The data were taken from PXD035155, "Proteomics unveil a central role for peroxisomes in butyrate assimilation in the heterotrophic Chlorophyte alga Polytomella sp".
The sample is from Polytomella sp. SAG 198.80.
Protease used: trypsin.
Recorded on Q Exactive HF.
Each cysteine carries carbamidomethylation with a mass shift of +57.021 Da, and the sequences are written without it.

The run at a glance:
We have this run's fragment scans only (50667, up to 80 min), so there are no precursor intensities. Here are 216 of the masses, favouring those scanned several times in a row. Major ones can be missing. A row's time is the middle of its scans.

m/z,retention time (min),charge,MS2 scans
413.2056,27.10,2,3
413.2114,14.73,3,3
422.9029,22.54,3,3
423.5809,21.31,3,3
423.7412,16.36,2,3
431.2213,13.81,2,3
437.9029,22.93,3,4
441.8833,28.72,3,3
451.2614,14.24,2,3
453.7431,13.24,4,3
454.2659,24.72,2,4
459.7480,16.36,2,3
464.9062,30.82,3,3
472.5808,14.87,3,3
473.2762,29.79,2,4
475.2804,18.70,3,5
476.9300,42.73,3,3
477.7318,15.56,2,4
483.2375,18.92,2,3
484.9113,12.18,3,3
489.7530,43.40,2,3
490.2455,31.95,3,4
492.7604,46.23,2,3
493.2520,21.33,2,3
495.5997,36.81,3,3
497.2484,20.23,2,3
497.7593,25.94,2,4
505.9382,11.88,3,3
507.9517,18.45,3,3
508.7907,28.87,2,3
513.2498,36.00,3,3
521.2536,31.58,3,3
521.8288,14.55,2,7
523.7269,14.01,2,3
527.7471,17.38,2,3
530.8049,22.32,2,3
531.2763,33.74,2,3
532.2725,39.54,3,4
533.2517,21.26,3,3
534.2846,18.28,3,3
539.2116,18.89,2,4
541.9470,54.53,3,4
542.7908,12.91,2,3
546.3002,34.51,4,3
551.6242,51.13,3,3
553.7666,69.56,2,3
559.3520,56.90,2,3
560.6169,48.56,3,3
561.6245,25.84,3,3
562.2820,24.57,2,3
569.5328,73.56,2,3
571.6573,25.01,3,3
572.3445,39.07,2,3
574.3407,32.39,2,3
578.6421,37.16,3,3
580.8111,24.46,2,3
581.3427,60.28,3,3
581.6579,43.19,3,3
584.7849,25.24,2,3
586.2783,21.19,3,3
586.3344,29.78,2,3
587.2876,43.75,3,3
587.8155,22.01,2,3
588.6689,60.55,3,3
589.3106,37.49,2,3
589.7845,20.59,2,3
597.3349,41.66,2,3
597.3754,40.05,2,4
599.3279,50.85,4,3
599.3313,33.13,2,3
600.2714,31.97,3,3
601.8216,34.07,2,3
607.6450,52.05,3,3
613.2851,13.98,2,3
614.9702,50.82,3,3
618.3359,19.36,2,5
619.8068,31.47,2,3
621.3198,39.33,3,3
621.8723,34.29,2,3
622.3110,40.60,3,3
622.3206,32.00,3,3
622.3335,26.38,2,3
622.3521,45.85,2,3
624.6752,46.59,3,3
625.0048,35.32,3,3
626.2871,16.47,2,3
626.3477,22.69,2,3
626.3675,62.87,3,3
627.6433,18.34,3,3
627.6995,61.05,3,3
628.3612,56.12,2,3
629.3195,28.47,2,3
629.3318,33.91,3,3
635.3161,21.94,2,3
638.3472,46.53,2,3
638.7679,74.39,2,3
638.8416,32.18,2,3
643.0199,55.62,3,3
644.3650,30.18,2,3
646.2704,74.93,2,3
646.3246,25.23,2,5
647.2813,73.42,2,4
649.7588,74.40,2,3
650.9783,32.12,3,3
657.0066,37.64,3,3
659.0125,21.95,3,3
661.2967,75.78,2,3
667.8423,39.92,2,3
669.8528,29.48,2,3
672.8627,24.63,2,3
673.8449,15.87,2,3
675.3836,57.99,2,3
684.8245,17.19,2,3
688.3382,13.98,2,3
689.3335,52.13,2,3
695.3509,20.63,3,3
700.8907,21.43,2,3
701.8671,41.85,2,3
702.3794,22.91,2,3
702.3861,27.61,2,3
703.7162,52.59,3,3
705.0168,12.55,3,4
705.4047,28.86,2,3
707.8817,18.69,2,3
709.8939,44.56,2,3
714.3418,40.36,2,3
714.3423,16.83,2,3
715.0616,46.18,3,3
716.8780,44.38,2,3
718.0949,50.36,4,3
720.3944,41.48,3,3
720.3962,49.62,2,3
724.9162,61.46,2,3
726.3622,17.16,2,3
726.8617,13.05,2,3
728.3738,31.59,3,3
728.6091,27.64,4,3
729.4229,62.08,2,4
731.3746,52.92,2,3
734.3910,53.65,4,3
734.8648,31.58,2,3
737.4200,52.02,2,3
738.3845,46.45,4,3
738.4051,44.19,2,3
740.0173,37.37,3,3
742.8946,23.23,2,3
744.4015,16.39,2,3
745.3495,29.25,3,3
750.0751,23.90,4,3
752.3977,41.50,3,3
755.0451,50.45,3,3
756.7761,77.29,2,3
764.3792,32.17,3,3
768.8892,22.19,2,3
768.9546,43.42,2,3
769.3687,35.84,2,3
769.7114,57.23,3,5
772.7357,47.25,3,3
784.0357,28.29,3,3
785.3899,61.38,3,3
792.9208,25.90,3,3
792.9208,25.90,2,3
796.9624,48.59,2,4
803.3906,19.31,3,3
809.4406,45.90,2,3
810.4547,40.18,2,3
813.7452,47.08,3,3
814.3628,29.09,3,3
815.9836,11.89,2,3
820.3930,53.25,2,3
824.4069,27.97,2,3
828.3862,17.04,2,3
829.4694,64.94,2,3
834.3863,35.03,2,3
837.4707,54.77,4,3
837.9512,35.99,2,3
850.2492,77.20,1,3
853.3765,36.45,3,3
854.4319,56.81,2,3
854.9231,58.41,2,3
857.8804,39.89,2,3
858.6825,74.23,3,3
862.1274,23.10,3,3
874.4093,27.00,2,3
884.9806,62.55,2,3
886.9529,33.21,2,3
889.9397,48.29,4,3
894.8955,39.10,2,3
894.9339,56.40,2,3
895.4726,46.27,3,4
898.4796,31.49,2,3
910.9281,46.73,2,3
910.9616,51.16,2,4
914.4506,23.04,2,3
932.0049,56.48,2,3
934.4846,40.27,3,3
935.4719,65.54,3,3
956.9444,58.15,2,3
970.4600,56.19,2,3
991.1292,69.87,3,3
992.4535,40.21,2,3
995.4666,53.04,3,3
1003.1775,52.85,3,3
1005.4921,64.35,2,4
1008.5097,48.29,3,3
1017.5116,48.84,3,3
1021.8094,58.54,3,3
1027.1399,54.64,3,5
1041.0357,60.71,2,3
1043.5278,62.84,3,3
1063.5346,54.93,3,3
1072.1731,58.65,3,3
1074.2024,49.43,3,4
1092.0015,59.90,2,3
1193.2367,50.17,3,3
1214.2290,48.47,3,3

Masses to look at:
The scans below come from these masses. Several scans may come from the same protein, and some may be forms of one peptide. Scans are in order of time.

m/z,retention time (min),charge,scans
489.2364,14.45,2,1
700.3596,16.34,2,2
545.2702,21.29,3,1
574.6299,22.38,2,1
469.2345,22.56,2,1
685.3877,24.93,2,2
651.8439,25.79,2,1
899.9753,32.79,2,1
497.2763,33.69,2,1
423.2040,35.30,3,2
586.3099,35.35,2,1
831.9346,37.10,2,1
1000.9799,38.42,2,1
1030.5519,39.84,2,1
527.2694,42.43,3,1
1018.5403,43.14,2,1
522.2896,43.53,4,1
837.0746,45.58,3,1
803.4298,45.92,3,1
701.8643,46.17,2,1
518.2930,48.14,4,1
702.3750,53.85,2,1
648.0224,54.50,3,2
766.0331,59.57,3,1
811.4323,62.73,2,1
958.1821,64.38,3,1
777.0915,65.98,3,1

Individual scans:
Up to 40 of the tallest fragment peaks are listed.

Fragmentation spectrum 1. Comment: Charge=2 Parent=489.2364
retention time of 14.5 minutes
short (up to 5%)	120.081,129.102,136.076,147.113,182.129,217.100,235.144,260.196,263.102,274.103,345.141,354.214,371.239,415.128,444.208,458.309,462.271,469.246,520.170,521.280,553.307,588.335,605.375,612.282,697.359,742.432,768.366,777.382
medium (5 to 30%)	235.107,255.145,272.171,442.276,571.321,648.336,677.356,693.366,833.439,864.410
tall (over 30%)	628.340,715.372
Marked peaks: 120.08 = imm. F | 235.11 = a2+ | 255.15 = y2-NH3+ | 263.10 = b2+ | 272.17 = y2+ | 274.10 = SGE internal | 345.14 = SGEA internal | 354.21 = y3-NH3+ | 371.24 = y3+ | 442.28 = y4+ | 553.31 = y5-H2O+ | 571.32 = y5+ | 628.34 = y6+ | 697.36 = y7-H2O+ | 715.37 = y7+
Leading candidate: DFSGEAVPR (confidence 99%)
Source protein: Nitroreductase domain-containing protein (PPAR00522_LOCUS21423, A0A7S0VSV4, Polytomella parva)

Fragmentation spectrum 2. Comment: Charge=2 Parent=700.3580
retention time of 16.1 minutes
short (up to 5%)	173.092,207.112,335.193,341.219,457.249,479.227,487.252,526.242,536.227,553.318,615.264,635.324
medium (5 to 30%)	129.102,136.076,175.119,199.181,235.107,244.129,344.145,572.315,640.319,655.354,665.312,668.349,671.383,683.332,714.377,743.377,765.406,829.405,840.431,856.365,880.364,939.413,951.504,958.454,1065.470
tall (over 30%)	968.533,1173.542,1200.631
Marked peaks: 129.10 = y1-H2O+ | 136.08 = imm. Y | 199.18 = a2+ | 341.22 = b3+ | 457.25 = y3+ | 714.38 = y5+ | 829.41 = y6+ | 958.45 = y7+ | 1173.54 = y9+
Leading candidate: IINTEDEKYFK (confidence 95%)
Source protein: PI31 proteasome regulator N-terminal domain-containing protein (PPAR00522_LOCUS721, A0A7S0Y9I7, Polytomella parva)

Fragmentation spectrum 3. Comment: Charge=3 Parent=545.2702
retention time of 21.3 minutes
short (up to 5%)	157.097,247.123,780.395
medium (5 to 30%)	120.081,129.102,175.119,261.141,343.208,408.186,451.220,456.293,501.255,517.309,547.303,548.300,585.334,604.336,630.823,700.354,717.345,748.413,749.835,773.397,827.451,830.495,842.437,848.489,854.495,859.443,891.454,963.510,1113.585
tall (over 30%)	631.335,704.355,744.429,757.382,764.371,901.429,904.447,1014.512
Marked peaks: 120.08 = imm. F | 175.12 = y1+ | 451.22 = y7++ | 517.31 = y4+ | 604.34 = y5+ | 630.82 = y10++ | 764.37 = y6+ | 901.43 = y7+ | 1014.51 = y8+ | 1113.59 = y9+
Leading candidate: VNCFVLHCSLQTR (confidence 99%)
Source protein: PI31 proteasome regulator N-terminal domain-containing protein (PPAR00522_LOCUS721, A0A7S0Y9I7, Polytomella parva)

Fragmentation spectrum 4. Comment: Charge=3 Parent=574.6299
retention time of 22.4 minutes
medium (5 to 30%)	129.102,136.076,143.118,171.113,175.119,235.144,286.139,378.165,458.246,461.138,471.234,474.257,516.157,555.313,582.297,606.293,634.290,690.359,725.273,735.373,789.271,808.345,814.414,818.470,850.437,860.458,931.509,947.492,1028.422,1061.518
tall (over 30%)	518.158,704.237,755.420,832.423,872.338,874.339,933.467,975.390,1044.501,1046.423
Marked peaks: 129.10 = y1-H2O+ | 136.08 = imm. Y | 235.14 = a2+ | 286.14 = DVA internal | 378.17 = b3+ | 735.37 = y6+ | 814.41 = y7-H2O+ | 832.42 = y7+ | 933.47 = y8+ | 1044.50 = y9-NH3+ | 1061.52 = y9+
Leading candidate: VYDVAIQTPMEEAKK (confidence 90%)
Source protein: Threonine dehydratase (PPAR00522_LOCUS15171, A0A7S0YKJ5, Polytomella parva)

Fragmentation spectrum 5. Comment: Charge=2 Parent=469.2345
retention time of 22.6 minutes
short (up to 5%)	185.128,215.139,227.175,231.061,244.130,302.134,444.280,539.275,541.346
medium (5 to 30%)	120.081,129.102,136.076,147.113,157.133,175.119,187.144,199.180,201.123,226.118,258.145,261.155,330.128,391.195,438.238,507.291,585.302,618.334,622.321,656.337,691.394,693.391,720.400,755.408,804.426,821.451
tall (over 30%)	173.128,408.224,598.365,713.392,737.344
Marked peaks: 120.08 = imm. F | 129.10 = y1-H2O+ | 147.11 = y1+ | 173.13 = a2+ | 201.12 = b2+ | 244.13 = y2-NH3+ | 261.16 = y2+ | 330.13 = DDV internal | 391.20 = y3-NH3+ | 408.22 = y3+ | 507.29 = y4+ | 622.32 = y5+ | 737.34 = y6+
Leading candidate: SLDDVFNK (confidence 99%)
Source protein: Threonine dehydratase (PPAR00522_LOCUS15171, A0A7S0YKJ5, Polytomella parva)

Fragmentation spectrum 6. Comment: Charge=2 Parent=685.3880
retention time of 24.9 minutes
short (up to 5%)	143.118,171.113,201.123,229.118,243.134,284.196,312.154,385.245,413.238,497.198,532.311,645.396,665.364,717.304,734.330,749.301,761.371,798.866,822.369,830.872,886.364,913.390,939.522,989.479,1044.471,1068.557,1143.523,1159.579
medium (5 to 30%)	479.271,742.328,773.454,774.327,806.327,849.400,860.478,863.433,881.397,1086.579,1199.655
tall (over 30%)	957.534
Marked peaks: 143.12 = a2+ | 171.11 = b2+ | 201.12 = y2-NH3+ | 243.13 = LE internal | 284.20 = b3+ | 385.25 = a4+ | 413.24 = b4+ | 479.27 = y11++ | 532.31 = y6+ | 645.40 = y7+ | 773.45 = y9+ | 860.48 = y10+ | 939.52 = y11-H2O+ | 957.53 = y11+ | 1068.56 = y12-H2O+ | 1086.58 = y12+ | 1199.66 = y13+
Leading candidate: AVLEPSGALSVAGAK (confidence 99%)
Source protein: Threonine dehydratase (PPAR00522_LOCUS15171, A0A7S0YKJ5, Polytomella parva)

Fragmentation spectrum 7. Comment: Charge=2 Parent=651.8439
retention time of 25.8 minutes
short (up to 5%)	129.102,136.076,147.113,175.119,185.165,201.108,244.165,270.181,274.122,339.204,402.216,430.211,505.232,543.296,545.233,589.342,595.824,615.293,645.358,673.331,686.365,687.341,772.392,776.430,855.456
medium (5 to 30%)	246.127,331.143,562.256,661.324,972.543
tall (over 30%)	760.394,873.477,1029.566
Marked peaks: 175.12 = y1+ | 246.13 = a2+ | 270.18 = IGV internal | 274.12 = b2+ | 331.14 = b3+ | 402.22 = a4+ | 430.21 = b4+ | 505.23 = y4+ | 543.30 = b5+ | 545.23 = y5-NH3+ | 562.26 = y5+ | 661.32 = y6+ | 760.39 = y7+ | 873.48 = y8+ | 972.54 = y9+ | 1029.57 = y10+
Leading candidate: CIGVLVVGQSDR (confidence 99%)
Source protein: Nitroreductase domain-containing protein (PPAR00522_LOCUS21423, A0A7S0VSV4, Polytomella parva)

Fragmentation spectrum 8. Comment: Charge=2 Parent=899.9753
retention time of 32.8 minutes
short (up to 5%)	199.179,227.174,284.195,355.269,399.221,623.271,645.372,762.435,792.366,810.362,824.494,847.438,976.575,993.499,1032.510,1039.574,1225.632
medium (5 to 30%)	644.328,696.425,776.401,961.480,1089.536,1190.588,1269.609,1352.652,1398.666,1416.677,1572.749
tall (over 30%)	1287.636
Marked peaks: 199.18 = a2+ | 227.17 = b2+ | 284.20 = b3+ | 399.22 = IGVE internal | 644.33 = y13++ | 776.40 = y7+ | 847.44 = y8+ | 961.48 = y9+ | 1032.51 = y10+ | 1089.54 = y11+ | 1190.59 = y12+ | 1287.64 = y13+ | 1398.67 = y14-H2O+ | 1416.68 = y14+
Leading candidate: IIGVEPTGANAMAQSLAR (confidence 99%)
Source protein: Threonine dehydratase (PPAR00522_LOCUS15171, A0A7S0YKJ5, Polytomella parva)

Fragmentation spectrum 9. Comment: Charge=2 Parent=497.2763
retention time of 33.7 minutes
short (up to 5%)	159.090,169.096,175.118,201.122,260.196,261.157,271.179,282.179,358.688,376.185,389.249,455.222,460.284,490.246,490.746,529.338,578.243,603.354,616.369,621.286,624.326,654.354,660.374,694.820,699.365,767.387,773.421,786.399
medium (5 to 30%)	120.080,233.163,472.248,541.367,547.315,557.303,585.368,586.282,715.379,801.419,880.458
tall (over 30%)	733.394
Marked peaks: 120.08 = imm. F | 159.09 = imm. W | 175.12 = y1+ | 233.16 = a2+ | 261.16 = b2+ | 358.69 = y6-NH3++ | 389.25 = y3+ | 460.28 = y4+ | 547.32 = y5+ | 715.38 = y6-H2O+ | 733.39 = y6+ | 801.42 = b7-H2O+ | 880.46 = y7+
Leading candidate: IFWSATIR (confidence 99%)
Source protein: Threonine dehydratase (PPAR00522_LOCUS15171, A0A7S0YKJ5, Polytomella parva)

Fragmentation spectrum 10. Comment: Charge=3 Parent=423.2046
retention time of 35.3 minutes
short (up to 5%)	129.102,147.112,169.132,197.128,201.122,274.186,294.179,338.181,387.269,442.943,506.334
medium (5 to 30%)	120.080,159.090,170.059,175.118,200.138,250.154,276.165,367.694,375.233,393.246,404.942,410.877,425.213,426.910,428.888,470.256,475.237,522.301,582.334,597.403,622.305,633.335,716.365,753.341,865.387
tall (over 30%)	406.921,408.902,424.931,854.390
Marked peaks: 120.08 = imm. F | 159.09 = imm. W | 175.12 = y1+ | 338.18 = y2+ | 475.24 = y3+ | 622.31 = y4+ | 753.34 = y5+ | 854.39 = y6+
Leading candidate: WNITMFHYR (confidence 99%)
Source protein: Threonine dehydratase (PPAR00522_LOCUS15171, A0A7S0YKJ5, Polytomella parva)

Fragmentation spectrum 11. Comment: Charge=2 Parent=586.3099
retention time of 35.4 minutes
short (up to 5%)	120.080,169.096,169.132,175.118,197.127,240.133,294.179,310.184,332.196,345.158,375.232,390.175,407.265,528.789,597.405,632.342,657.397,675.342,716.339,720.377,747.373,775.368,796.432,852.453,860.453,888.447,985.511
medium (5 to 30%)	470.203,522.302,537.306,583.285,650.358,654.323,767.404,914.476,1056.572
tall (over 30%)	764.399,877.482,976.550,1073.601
Marked peaks: 120.08 = imm. F | 169.10 = b2-H2O+ | 240.13 = b3-H2O+ | 470.20 = y3+ | 583.29 = y4+ | 654.32 = y5+ | 767.40 = y6+ | 914.48 = y7+ | 985.51 = y8+
Leading candidate: VSAFIALCYK (confidence 90%)
Source protein: Nitroreductase domain-containing protein (PPAR00522_LOCUS21423, A0A7S0VSV4, Polytomella parva)

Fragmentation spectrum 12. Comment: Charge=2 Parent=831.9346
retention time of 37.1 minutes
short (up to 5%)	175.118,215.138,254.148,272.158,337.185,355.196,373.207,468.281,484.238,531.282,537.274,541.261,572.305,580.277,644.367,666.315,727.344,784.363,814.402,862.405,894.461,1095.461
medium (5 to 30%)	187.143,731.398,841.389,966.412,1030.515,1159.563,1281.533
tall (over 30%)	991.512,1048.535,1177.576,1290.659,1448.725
Marked peaks: 175.12 = y1+ | 187.14 = a2+ | 215.14 = b2+ | 254.15 = b3-H2O+ | 272.16 = b3+ | 355.20 = b4-H2O+ | 373.21 = b4+ | 468.28 = b5-H2O+ | 531.28 = y4+ | 644.37 = y5+ | 731.40 = y6+ | 894.46 = y7+ | 991.51 = y8+ | 1030.52 = y9-H2O+ | 1048.54 = y9+ | 1159.56 = y10-H2O+ | 1177.58 = y10+ | 1290.66 = y11+ | 1448.73 = y13+
Leading candidate: TIGTIEGPYSLNLER (confidence 99%)
Source protein: Large ribosomal subunit protein bL21m (PPAR00522_LOCUS7026, A0A7S0USA9, Polytomella parva)

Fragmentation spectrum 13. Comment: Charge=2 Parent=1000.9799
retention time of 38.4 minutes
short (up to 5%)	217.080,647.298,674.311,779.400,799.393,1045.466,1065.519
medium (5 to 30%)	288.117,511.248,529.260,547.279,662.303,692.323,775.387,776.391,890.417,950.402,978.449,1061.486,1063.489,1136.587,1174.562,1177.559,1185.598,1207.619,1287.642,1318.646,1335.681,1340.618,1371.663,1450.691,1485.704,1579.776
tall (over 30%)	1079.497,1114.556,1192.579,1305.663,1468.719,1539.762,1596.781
Marked peaks: 288.12 = SEA internal | 779.40 = y7+ | 1114.56 = y10+ | 1185.60 = y11+ | 1371.66 = y12+ | 1468.72 = y13-NH3+ | 1485.70 = y13+ | 1539.76 = y14-NH3+
Leading candidate: MLEAANWAPTHGLSEAFR (confidence 90%)
Source protein: Nitroreductase domain-containing protein (PPAR00522_LOCUS21423, A0A7S0VSV4, Polytomella parva)

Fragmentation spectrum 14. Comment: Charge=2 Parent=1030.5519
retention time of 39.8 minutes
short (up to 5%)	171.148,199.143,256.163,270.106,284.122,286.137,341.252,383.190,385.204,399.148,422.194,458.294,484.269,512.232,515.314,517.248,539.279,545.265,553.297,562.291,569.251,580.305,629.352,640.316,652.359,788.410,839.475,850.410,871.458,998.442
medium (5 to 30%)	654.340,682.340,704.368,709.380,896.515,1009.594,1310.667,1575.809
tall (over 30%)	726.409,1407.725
Marked peaks: 171.15 = a2+ | 199.14 = b2+ | 256.16 = b3+ | 270.11 = PGD internal | 284.12 = DPA internal | 286.14 = GID internal | 383.19 = GIDP internal | 385.20 = VGID internal | 399.15 = PGDE internal | 458.29 = y4+ | 484.27 = b5+ | 512.23 = PGDEL internal | 515.31 = y5+ | 569.25 = PGDELG internal | 580.31 = PNGPTI internal | 629.35 = y6+ | 652.36 = b7+ | 704.37 = y14++ | 709.38 = y7-NH3+ | 726.41 = y7+ | 788.41 = y16++ | 839.48 = y8+ | 896.52 = y9+ | 1009.59 = y10+ | 1310.67 = y13+ | 1407.73 = y14+ | 1575.81 = y16+
Leading candidate: VVGIDPAPGDELGIPNGPTIK picked at isotope +1 (confidence 99%)
Source protein: Large ribosomal subunit protein bL21m (PPAR00522_LOCUS7026, A0A7S0USA9, Polytomella parva)

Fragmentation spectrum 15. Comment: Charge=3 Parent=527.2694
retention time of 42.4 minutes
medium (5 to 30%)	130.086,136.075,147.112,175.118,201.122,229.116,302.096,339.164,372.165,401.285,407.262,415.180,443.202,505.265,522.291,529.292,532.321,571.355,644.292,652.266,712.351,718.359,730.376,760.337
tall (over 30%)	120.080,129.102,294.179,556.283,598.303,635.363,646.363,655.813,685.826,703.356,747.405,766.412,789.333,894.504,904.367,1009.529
Marked peaks: 120.08 = imm. F | 129.10 = a2+ | 130.09 = y1-NH3+ | 147.11 = y1+ | 201.12 = ID-CO internal | 229.12 = ID internal | 294.18 = y2+ | 302.10 = DGE internal | 407.26 = y3+ | 415.18 = IDGE internal | 505.27 = y8++ | 522.29 = y4+ | 598.30 = y10++ | 655.81 = y11++ | 703.36 = y12-H2O++ | 712.35 = y12++ | 766.41 = y6+ | 894.50 = y7+ | 1009.53 = y8+
Leading candidate: GVIDGEDKMIDLFK (confidence 99%)
Source protein: PI31 proteasome regulator N-terminal domain-containing protein (PPAR00522_LOCUS721, A0A7S0Y9I7, Polytomella parva)

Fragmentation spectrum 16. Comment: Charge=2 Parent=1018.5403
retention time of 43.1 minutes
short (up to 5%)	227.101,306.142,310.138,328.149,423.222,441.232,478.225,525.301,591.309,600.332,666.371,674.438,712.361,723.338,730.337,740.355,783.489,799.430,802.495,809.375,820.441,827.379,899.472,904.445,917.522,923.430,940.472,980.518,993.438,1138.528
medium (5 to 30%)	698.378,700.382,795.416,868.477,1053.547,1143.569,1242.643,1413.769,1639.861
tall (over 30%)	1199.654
Marked peaks: 227.10 = PE internal | 310.14 = PET-H2O internal | 328.15 = PET internal | 441.23 = PETI internal | 600.33 = y11++ | 674.44 = y6+ | 802.50 = y7+ | 820.44 = y15++ | 917.52 = y8+ | 1199.65 = y11+ | 1413.77 = y13+ | 1639.86 = y15+
Leading candidate: EVPAPETIPNADQTLSLIK (confidence 90%)
Source protein: Nitroreductase domain-containing protein (PPAR00522_LOCUS21423, A0A7S0VSV4, Polytomella parva)

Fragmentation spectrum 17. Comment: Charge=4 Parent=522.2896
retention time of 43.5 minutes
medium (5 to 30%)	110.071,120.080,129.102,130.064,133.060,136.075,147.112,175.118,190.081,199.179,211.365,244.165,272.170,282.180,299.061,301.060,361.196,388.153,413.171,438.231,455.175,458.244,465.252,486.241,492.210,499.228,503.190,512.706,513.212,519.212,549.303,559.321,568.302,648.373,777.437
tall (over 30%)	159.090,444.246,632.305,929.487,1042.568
Marked peaks: 129.10 = y1-H2O+ | 147.11 = y1+ | 282.18 = LPA internal | 388.15 = b3-NH3+ | 444.25 = y4+ | 465.25 = y8++ | 519.21 = b4+ | 568.30 = b5-CH4SO+ | 632.31 = b5+ | 929.49 = y8+ | 1042.57 = y9+
Leading candidate: KM[+15.9949]ENLIVSLIDEKLPAEK (confidence 90%)
Source protein: Nitroreductase domain-containing protein (PPAR00522_LOCUS21423, A0A7S0VSV4, Polytomella parva)

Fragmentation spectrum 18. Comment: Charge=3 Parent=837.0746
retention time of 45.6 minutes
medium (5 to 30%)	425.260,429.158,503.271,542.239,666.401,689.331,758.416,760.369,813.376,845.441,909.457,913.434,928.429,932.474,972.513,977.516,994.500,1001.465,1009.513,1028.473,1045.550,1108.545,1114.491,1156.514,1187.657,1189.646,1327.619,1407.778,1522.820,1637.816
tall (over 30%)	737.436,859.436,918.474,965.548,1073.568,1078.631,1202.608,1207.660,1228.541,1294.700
Marked peaks: 425.26 = y3+ | 429.16 = PTDD internal | 542.24 = PTDDL internal | 666.40 = y5+ | 737.44 = y6+ | 918.47 = y16++ | 965.55 = y8+ | 1078.63 = y9+ | 1294.70 = y11+ | 1407.78 = y12+ | 1522.82 = y13+
Leading candidate: LNEADMPTDDLSELEVAQLHLR (confidence 90%)
Source protein: Threonine dehydratase (PPAR00522_LOCUS15171, A0A7S0YKJ5, Polytomella parva)

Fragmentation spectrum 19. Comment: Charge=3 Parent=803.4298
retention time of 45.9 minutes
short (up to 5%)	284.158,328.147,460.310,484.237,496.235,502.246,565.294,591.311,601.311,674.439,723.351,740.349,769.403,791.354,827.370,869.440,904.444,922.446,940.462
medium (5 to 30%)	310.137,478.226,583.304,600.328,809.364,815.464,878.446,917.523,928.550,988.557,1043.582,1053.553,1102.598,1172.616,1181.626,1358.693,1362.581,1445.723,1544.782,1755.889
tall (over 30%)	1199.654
Relative to scan 16, the neutral mass is about 372.20 Da heavier. The peaks in common include scan 16's y6+, y8+, y11+ and y11++.
Marked peaks: 284.16 = b3-H2O+ | 310.14 = PET-H2O internal | 328.15 = PET internal | 460.31 = y4+ | 484.24 = b5-H2O+ | 496.24 = PAPET internal | 502.25 = b5+ | 583.30 = b6-H2O+ | 600.33 = y11++ | 601.31 = b6+ | 674.44 = y6+ | 769.40 = b8+ | 917.52 = y8+ | 988.56 = y9+ | 1102.60 = y10+ | 1199.65 = y11+
Leading candidate: TTVAEVPAPETIPNADQTLSLIK (confidence 90%)
Source protein: Nitroreductase domain-containing protein (PPAR00522_LOCUS21423, A0A7S0VSV4, Polytomella parva)

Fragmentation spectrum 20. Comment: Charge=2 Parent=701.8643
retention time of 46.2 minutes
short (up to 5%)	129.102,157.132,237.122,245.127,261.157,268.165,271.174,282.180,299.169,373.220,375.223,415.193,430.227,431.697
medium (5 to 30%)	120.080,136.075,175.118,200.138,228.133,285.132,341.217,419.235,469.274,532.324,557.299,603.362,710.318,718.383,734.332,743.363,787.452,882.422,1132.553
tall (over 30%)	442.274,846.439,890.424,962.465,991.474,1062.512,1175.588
Marked peaks: 120.08 = imm. F | 175.12 = y1+ | 200.14 = a2+ | 228.13 = b2+ | 268.17 = GPL internal | 271.17 = y2-NH3+ | 341.22 = b3+ | 442.27 = y4+ | 557.30 = y5+ | 743.36 = y7+ | 890.42 = y8+ | 991.47 = y9+ | 1062.51 = y10+ | 1175.59 = y11+
Leading candidate: NLLATFADDGPLR (confidence 99%)
Source protein: WD40 repeat-containing protein SMU1 (PPAR00522_LOCUS22312, A0A7S0VM30, Polytomella parva)

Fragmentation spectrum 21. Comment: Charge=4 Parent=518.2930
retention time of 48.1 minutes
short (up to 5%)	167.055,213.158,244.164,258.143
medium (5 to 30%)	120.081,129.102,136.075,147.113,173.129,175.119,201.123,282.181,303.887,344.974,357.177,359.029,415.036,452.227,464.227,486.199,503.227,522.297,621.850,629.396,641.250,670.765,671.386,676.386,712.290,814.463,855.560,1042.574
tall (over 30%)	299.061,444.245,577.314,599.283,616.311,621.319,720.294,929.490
Against scan 17, this peptide measures about 15.99 Da lighter. Recurring here: scan 17's y1+, y4+, y8+ and y9+. Moved by the same mass: that scan's b4+ to 503.23, b5+ to 616.31.
Marked peaks: 129.10 = y1-H2O+ | 147.11 = y1+ | 173.13 = SL-CO internal | 201.12 = SL internal | 213.16 = IV internal | 258.14 = y2-H2O+ | 282.18 = LPA internal | 357.18 = ENL internal | 444.25 = y4+ | 486.20 = b4-NH3+ | 503.23 = b4+ | 599.28 = b5-NH3+ | 616.31 = b5+ | 621.85 = y11++ | 671.39 = y12++ | 814.46 = y7+ | 929.49 = y8+ | 1042.57 = y9+
Leading candidate: KMENLIVSLIDEKLPAEK (confidence 99%)
Source protein: Nitroreductase domain-containing protein (PPAR00522_LOCUS21423, A0A7S0VSV4, Polytomella parva)

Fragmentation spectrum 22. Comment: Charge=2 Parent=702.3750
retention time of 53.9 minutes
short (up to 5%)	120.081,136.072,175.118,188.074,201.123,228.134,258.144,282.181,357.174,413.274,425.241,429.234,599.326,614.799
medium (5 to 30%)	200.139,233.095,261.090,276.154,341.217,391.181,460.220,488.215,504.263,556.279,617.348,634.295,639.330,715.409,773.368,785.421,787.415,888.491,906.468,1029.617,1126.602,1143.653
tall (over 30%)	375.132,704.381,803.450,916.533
Marked peaks: 200.14 = NL-CO internal | 201.12 = SL internal | 228.13 = NL internal | 233.10 = a2+ | 258.14 = y2-H2O+ | 261.09 = b2+ | 276.15 = y2+ | 341.22 = NLI internal | 357.17 = ENL internal | 375.13 = b3+ | 391.18 = y3+ | 413.27 = LIVS internal | 429.23 = SLID internal | 460.22 = a4+ | 488.22 = b4+ | 504.26 = y4+ | 617.35 = y5+ | 704.38 = y6+ | 803.45 = y7+ | 916.53 = y8+ | 1029.62 = y9+ | 1143.65 = y10+
Leading candidate: MENLIVSLIDEK (confidence 99%)
Source protein: Nitroreductase domain-containing protein (PPAR00522_LOCUS21423, A0A7S0VSV4, Polytomella parva)

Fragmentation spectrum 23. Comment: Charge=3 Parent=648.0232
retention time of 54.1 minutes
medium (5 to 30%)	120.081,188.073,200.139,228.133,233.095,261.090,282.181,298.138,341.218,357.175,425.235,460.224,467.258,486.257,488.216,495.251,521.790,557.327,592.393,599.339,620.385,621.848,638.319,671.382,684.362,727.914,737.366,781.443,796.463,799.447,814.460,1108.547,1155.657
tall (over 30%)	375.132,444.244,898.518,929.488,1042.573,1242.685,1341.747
Relative to scan 21, the neutral mass is about 128.10 Da lighter. Recurring here: that scan's y4+, y7+, y8+, y9+, y11++ and y12++. Shifted by that mass: scan 21's b4+ to 375.13 (b3+ here), b5+ to 488.22 (b4+ here).
Marked peaks: 200.14 = NL-CO internal | 228.13 = NL internal | 233.10 = a2+ | 261.09 = b2+ | 282.18 = LPA internal | 298.14 = PAE internal | 341.22 = NLI internal | 357.18 = ENL internal | 375.13 = b3+ | 444.24 = y4+ | 486.26 = IDEK internal | 488.22 = b4+ | 521.79 = y9++ | 557.33 = y5+ | 621.85 = y11++ | 671.38 = y12++ | 684.36 = b12-H2O++ | 814.46 = y7+ | 929.49 = y8+ | 1042.57 = y9+ | 1155.66 = y10+ | 1242.69 = y11+ | 1341.75 = y12+
Leading candidate: MENLIVSLIDEKLPAEK (confidence 99%)
Source protein: Nitroreductase domain-containing protein (PPAR00522_LOCUS21423, A0A7S0VSV4, Polytomella parva)

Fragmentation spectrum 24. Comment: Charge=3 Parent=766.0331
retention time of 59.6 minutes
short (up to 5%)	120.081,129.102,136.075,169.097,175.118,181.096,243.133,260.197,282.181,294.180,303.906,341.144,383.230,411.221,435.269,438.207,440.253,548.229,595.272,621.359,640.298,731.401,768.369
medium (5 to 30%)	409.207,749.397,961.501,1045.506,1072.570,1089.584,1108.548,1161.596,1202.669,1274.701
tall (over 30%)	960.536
Marked peaks: 120.08 = imm. F | 136.08 = imm. Y | 175.12 = y1+ | 294.18 = PPV internal | 341.14 = PDQ internal | 409.21 = PPVD internal | 435.27 = y3+ | 621.36 = y4+ | 749.40 = y5+ | 961.50 = y7+ | 1108.55 = y8+
Leading candidate: YQPPVDWSSQFPDQWIFR (confidence 90%)
Source protein: PI31 proteasome regulator N-terminal domain-containing protein (PPAR00522_LOCUS721, A0A7S0Y9I7, Polytomella parva)

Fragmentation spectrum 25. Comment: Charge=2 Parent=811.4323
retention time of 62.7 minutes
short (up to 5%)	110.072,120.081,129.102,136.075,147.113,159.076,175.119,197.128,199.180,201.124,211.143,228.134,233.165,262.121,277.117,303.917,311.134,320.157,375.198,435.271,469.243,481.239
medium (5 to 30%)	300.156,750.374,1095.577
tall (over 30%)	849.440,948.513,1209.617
Marked peaks: none made
Leading candidate: no peptide assigned

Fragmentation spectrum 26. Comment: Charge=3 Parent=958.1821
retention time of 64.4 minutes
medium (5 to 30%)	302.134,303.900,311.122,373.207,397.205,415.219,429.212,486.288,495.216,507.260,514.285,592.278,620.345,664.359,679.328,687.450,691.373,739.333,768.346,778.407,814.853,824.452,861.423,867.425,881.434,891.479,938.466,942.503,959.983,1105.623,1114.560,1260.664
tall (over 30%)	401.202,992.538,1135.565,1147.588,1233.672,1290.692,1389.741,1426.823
Marked peaks: 302.13 = b3+ | 373.21 = a4+ | 397.21 = LPEG internal | 401.20 = b4+ | 486.29 = a5+ | 507.26 = y4+ | 514.29 = b5+ | 620.35 = y5+ | 691.37 = y6+ | 778.41 = y7+ | 891.48 = y8+ | 992.54 = y9+ | 1105.62 = y10+ | 1233.67 = y12+ | 1290.69 = y13+ | 1389.74 = y14+
Leading candidate: SDVVLPEGASAATTIAVGGAITLSALCLSK (confidence 90%)
Source protein: Nitroreductase domain-containing protein (PPAR00522_LOCUS21423, A0A7S0VSV4, Polytomella parva)

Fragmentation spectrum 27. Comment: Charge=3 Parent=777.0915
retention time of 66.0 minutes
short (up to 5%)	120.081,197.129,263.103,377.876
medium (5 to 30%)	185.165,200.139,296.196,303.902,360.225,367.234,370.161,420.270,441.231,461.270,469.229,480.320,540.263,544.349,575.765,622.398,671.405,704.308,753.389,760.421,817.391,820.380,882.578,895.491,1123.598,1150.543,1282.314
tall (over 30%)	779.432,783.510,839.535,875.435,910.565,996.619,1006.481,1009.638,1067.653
Marked peaks: 120.08 = imm. F | 200.14 = y2-H2O+ | 296.20 = PVV internal | 360.23 = y4+ | 367.23 = VVAP internal | 420.27 = y9++ | 480.32 = PVVAI internal | 544.35 = y6+ | 704.31 = b6+ | 817.39 = b7+ | 839.54 = y9+ | 910.57 = y10+ | 1009.64 = y11+ | 1150.54 = b10+
Leading candidate: VCPM[+15.9949]SLLFDAAVVAPVVAIAAAK (confidence 90%)
Source protein: Nitroreductase domain-containing protein (PPAR00522_LOCUS21423, A0A7S0VSV4, Polytomella parva)

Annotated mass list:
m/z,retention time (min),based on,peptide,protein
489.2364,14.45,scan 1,DFSGEAVPR,Nitroreductase domain-containing protein (A0A7S0VSV4)
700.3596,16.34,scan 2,IINTEDEKYFK,PI31 proteasome regulator N-terminal domain-containing protein (A0A7S0Y9I7)
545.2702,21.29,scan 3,VNCFVLHCSLQTR,PI31 proteasome regulator N-terminal domain-containing protein (A0A7S0Y9I7)
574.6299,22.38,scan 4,VYDVAIQTPMEEAKK,Threonine dehydratase (A0A7S0YKJ5)
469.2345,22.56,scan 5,SLDDVFNK,Threonine dehydratase (A0A7S0YKJ5)
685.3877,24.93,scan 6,AVLEPSGALSVAGAK,Threonine dehydratase (A0A7S0YKJ5)
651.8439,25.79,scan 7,CIGVLVVGQSDR,Nitroreductase domain-containing protein (A0A7S0VSV4)
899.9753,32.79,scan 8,IIGVEPTGANAMAQSLAR,Threonine dehydratase (A0A7S0YKJ5)
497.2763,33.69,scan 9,IFWSATIR,Threonine dehydratase (A0A7S0YKJ5)
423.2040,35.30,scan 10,WNITMFHYR,Threonine dehydratase (A0A7S0YKJ5)
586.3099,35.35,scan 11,VSAFIALCYK,Nitroreductase domain-containing protein (A0A7S0VSV4)
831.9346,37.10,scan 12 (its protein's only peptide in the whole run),TIGTIEGPYSLNLER,Large ribosomal subunit protein bL21m (A0A7S0USA9) (rests on one peptide)
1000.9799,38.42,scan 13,MLEAANWAPTHGLSEAFR,Nitroreductase domain-containing protein (A0A7S0VSV4)
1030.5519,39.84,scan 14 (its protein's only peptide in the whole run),VVGIDPAPGDELGIPNGPTIK picked at isotope +1,Large ribosomal subunit protein bL21m (A0A7S0USA9) (rests on one peptide)
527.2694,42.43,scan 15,GVIDGEDKMIDLFK,PI31 proteasome regulator N-terminal domain-containing protein (A0A7S0Y9I7)
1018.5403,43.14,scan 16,EVPAPETIPNADQTLSLIK,Nitroreductase domain-containing protein (A0A7S0VSV4)
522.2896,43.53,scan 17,KM[+15.9949]ENLIVSLIDEKLPAEK,Nitroreductase domain-containing protein (A0A7S0VSV4)
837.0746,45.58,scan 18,LNEADMPTDDLSELEVAQLHLR,Threonine dehydratase (A0A7S0YKJ5)
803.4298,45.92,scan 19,TTVAEVPAPETIPNADQTLSLIK,Nitroreductase domain-containing protein (A0A7S0VSV4)
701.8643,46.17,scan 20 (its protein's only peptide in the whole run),NLLATFADDGPLR,WD40 repeat-containing protein SMU1 (A0A7S0VM30) (rests on one peptide)
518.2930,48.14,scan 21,KMENLIVSLIDEKLPAEK,Nitroreductase domain-containing protein (A0A7S0VSV4)
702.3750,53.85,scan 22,MENLIVSLIDEK,Nitroreductase domain-containing protein (A0A7S0VSV4)
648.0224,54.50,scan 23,MENLIVSLIDEKLPAEK,Nitroreductase domain-containing protein (A0A7S0VSV4)
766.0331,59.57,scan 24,YQPPVDWSSQFPDQWIFR,PI31 proteasome regulator N-terminal domain-containing protein (A0A7S0Y9I7)
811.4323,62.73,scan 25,no label,-
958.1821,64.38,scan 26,SDVVLPEGASAATTIAVGGAITLSALCLSK,Nitroreductase domain-containing protein (A0A7S0VSV4)
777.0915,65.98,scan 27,VCPM[+15.9949]SLLFDAAVVAPVVAIAAAK,Nitroreductase domain-containing protein (A0A7S0VSV4)

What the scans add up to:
- Scans 1, 7, 11, 13, 16, 17, 19, 21, 22, 23, 26 and 27: 11 peptides of Nitroreductase domain-containing protein (PPAR00522_LOCUS21423, A0A7S0VSV4, Polytomella parva). These scans cover residues 2-54, 76-98, 107-115, 121-138, 149-166, 184-193 and 257-268 of its 287 residues.
- Scans 2, 3, 15 and 24: 4 peptides of PI31 proteasome regulator N-terminal domain-containing protein (PPAR00522_LOCUS721, A0A7S0Y9I7, Polytomella parva). These scans cover residues 55-72, 79-91, 132-145 and 160-170 of its 209 residues.
- Scans 4, 5, 6, 8, 9, 10 and 18: 7 peptides of Threonine dehydratase (PPAR00522_LOCUS15171, A0A7S0YKJ5, Polytomella parva). These scans cover residues 119-133, 306-323, 380-394, 482-489, 501-522, 563-571 and 609-616 of its 622 residues.
- Scans 12 and 14: 2 peptides of Large ribosomal subunit protein bL21m (PPAR00522_LOCUS7026, A0A7S0USA9, Polytomella parva). These scans cover residues 154-168 and 270-290 of its 293 residues.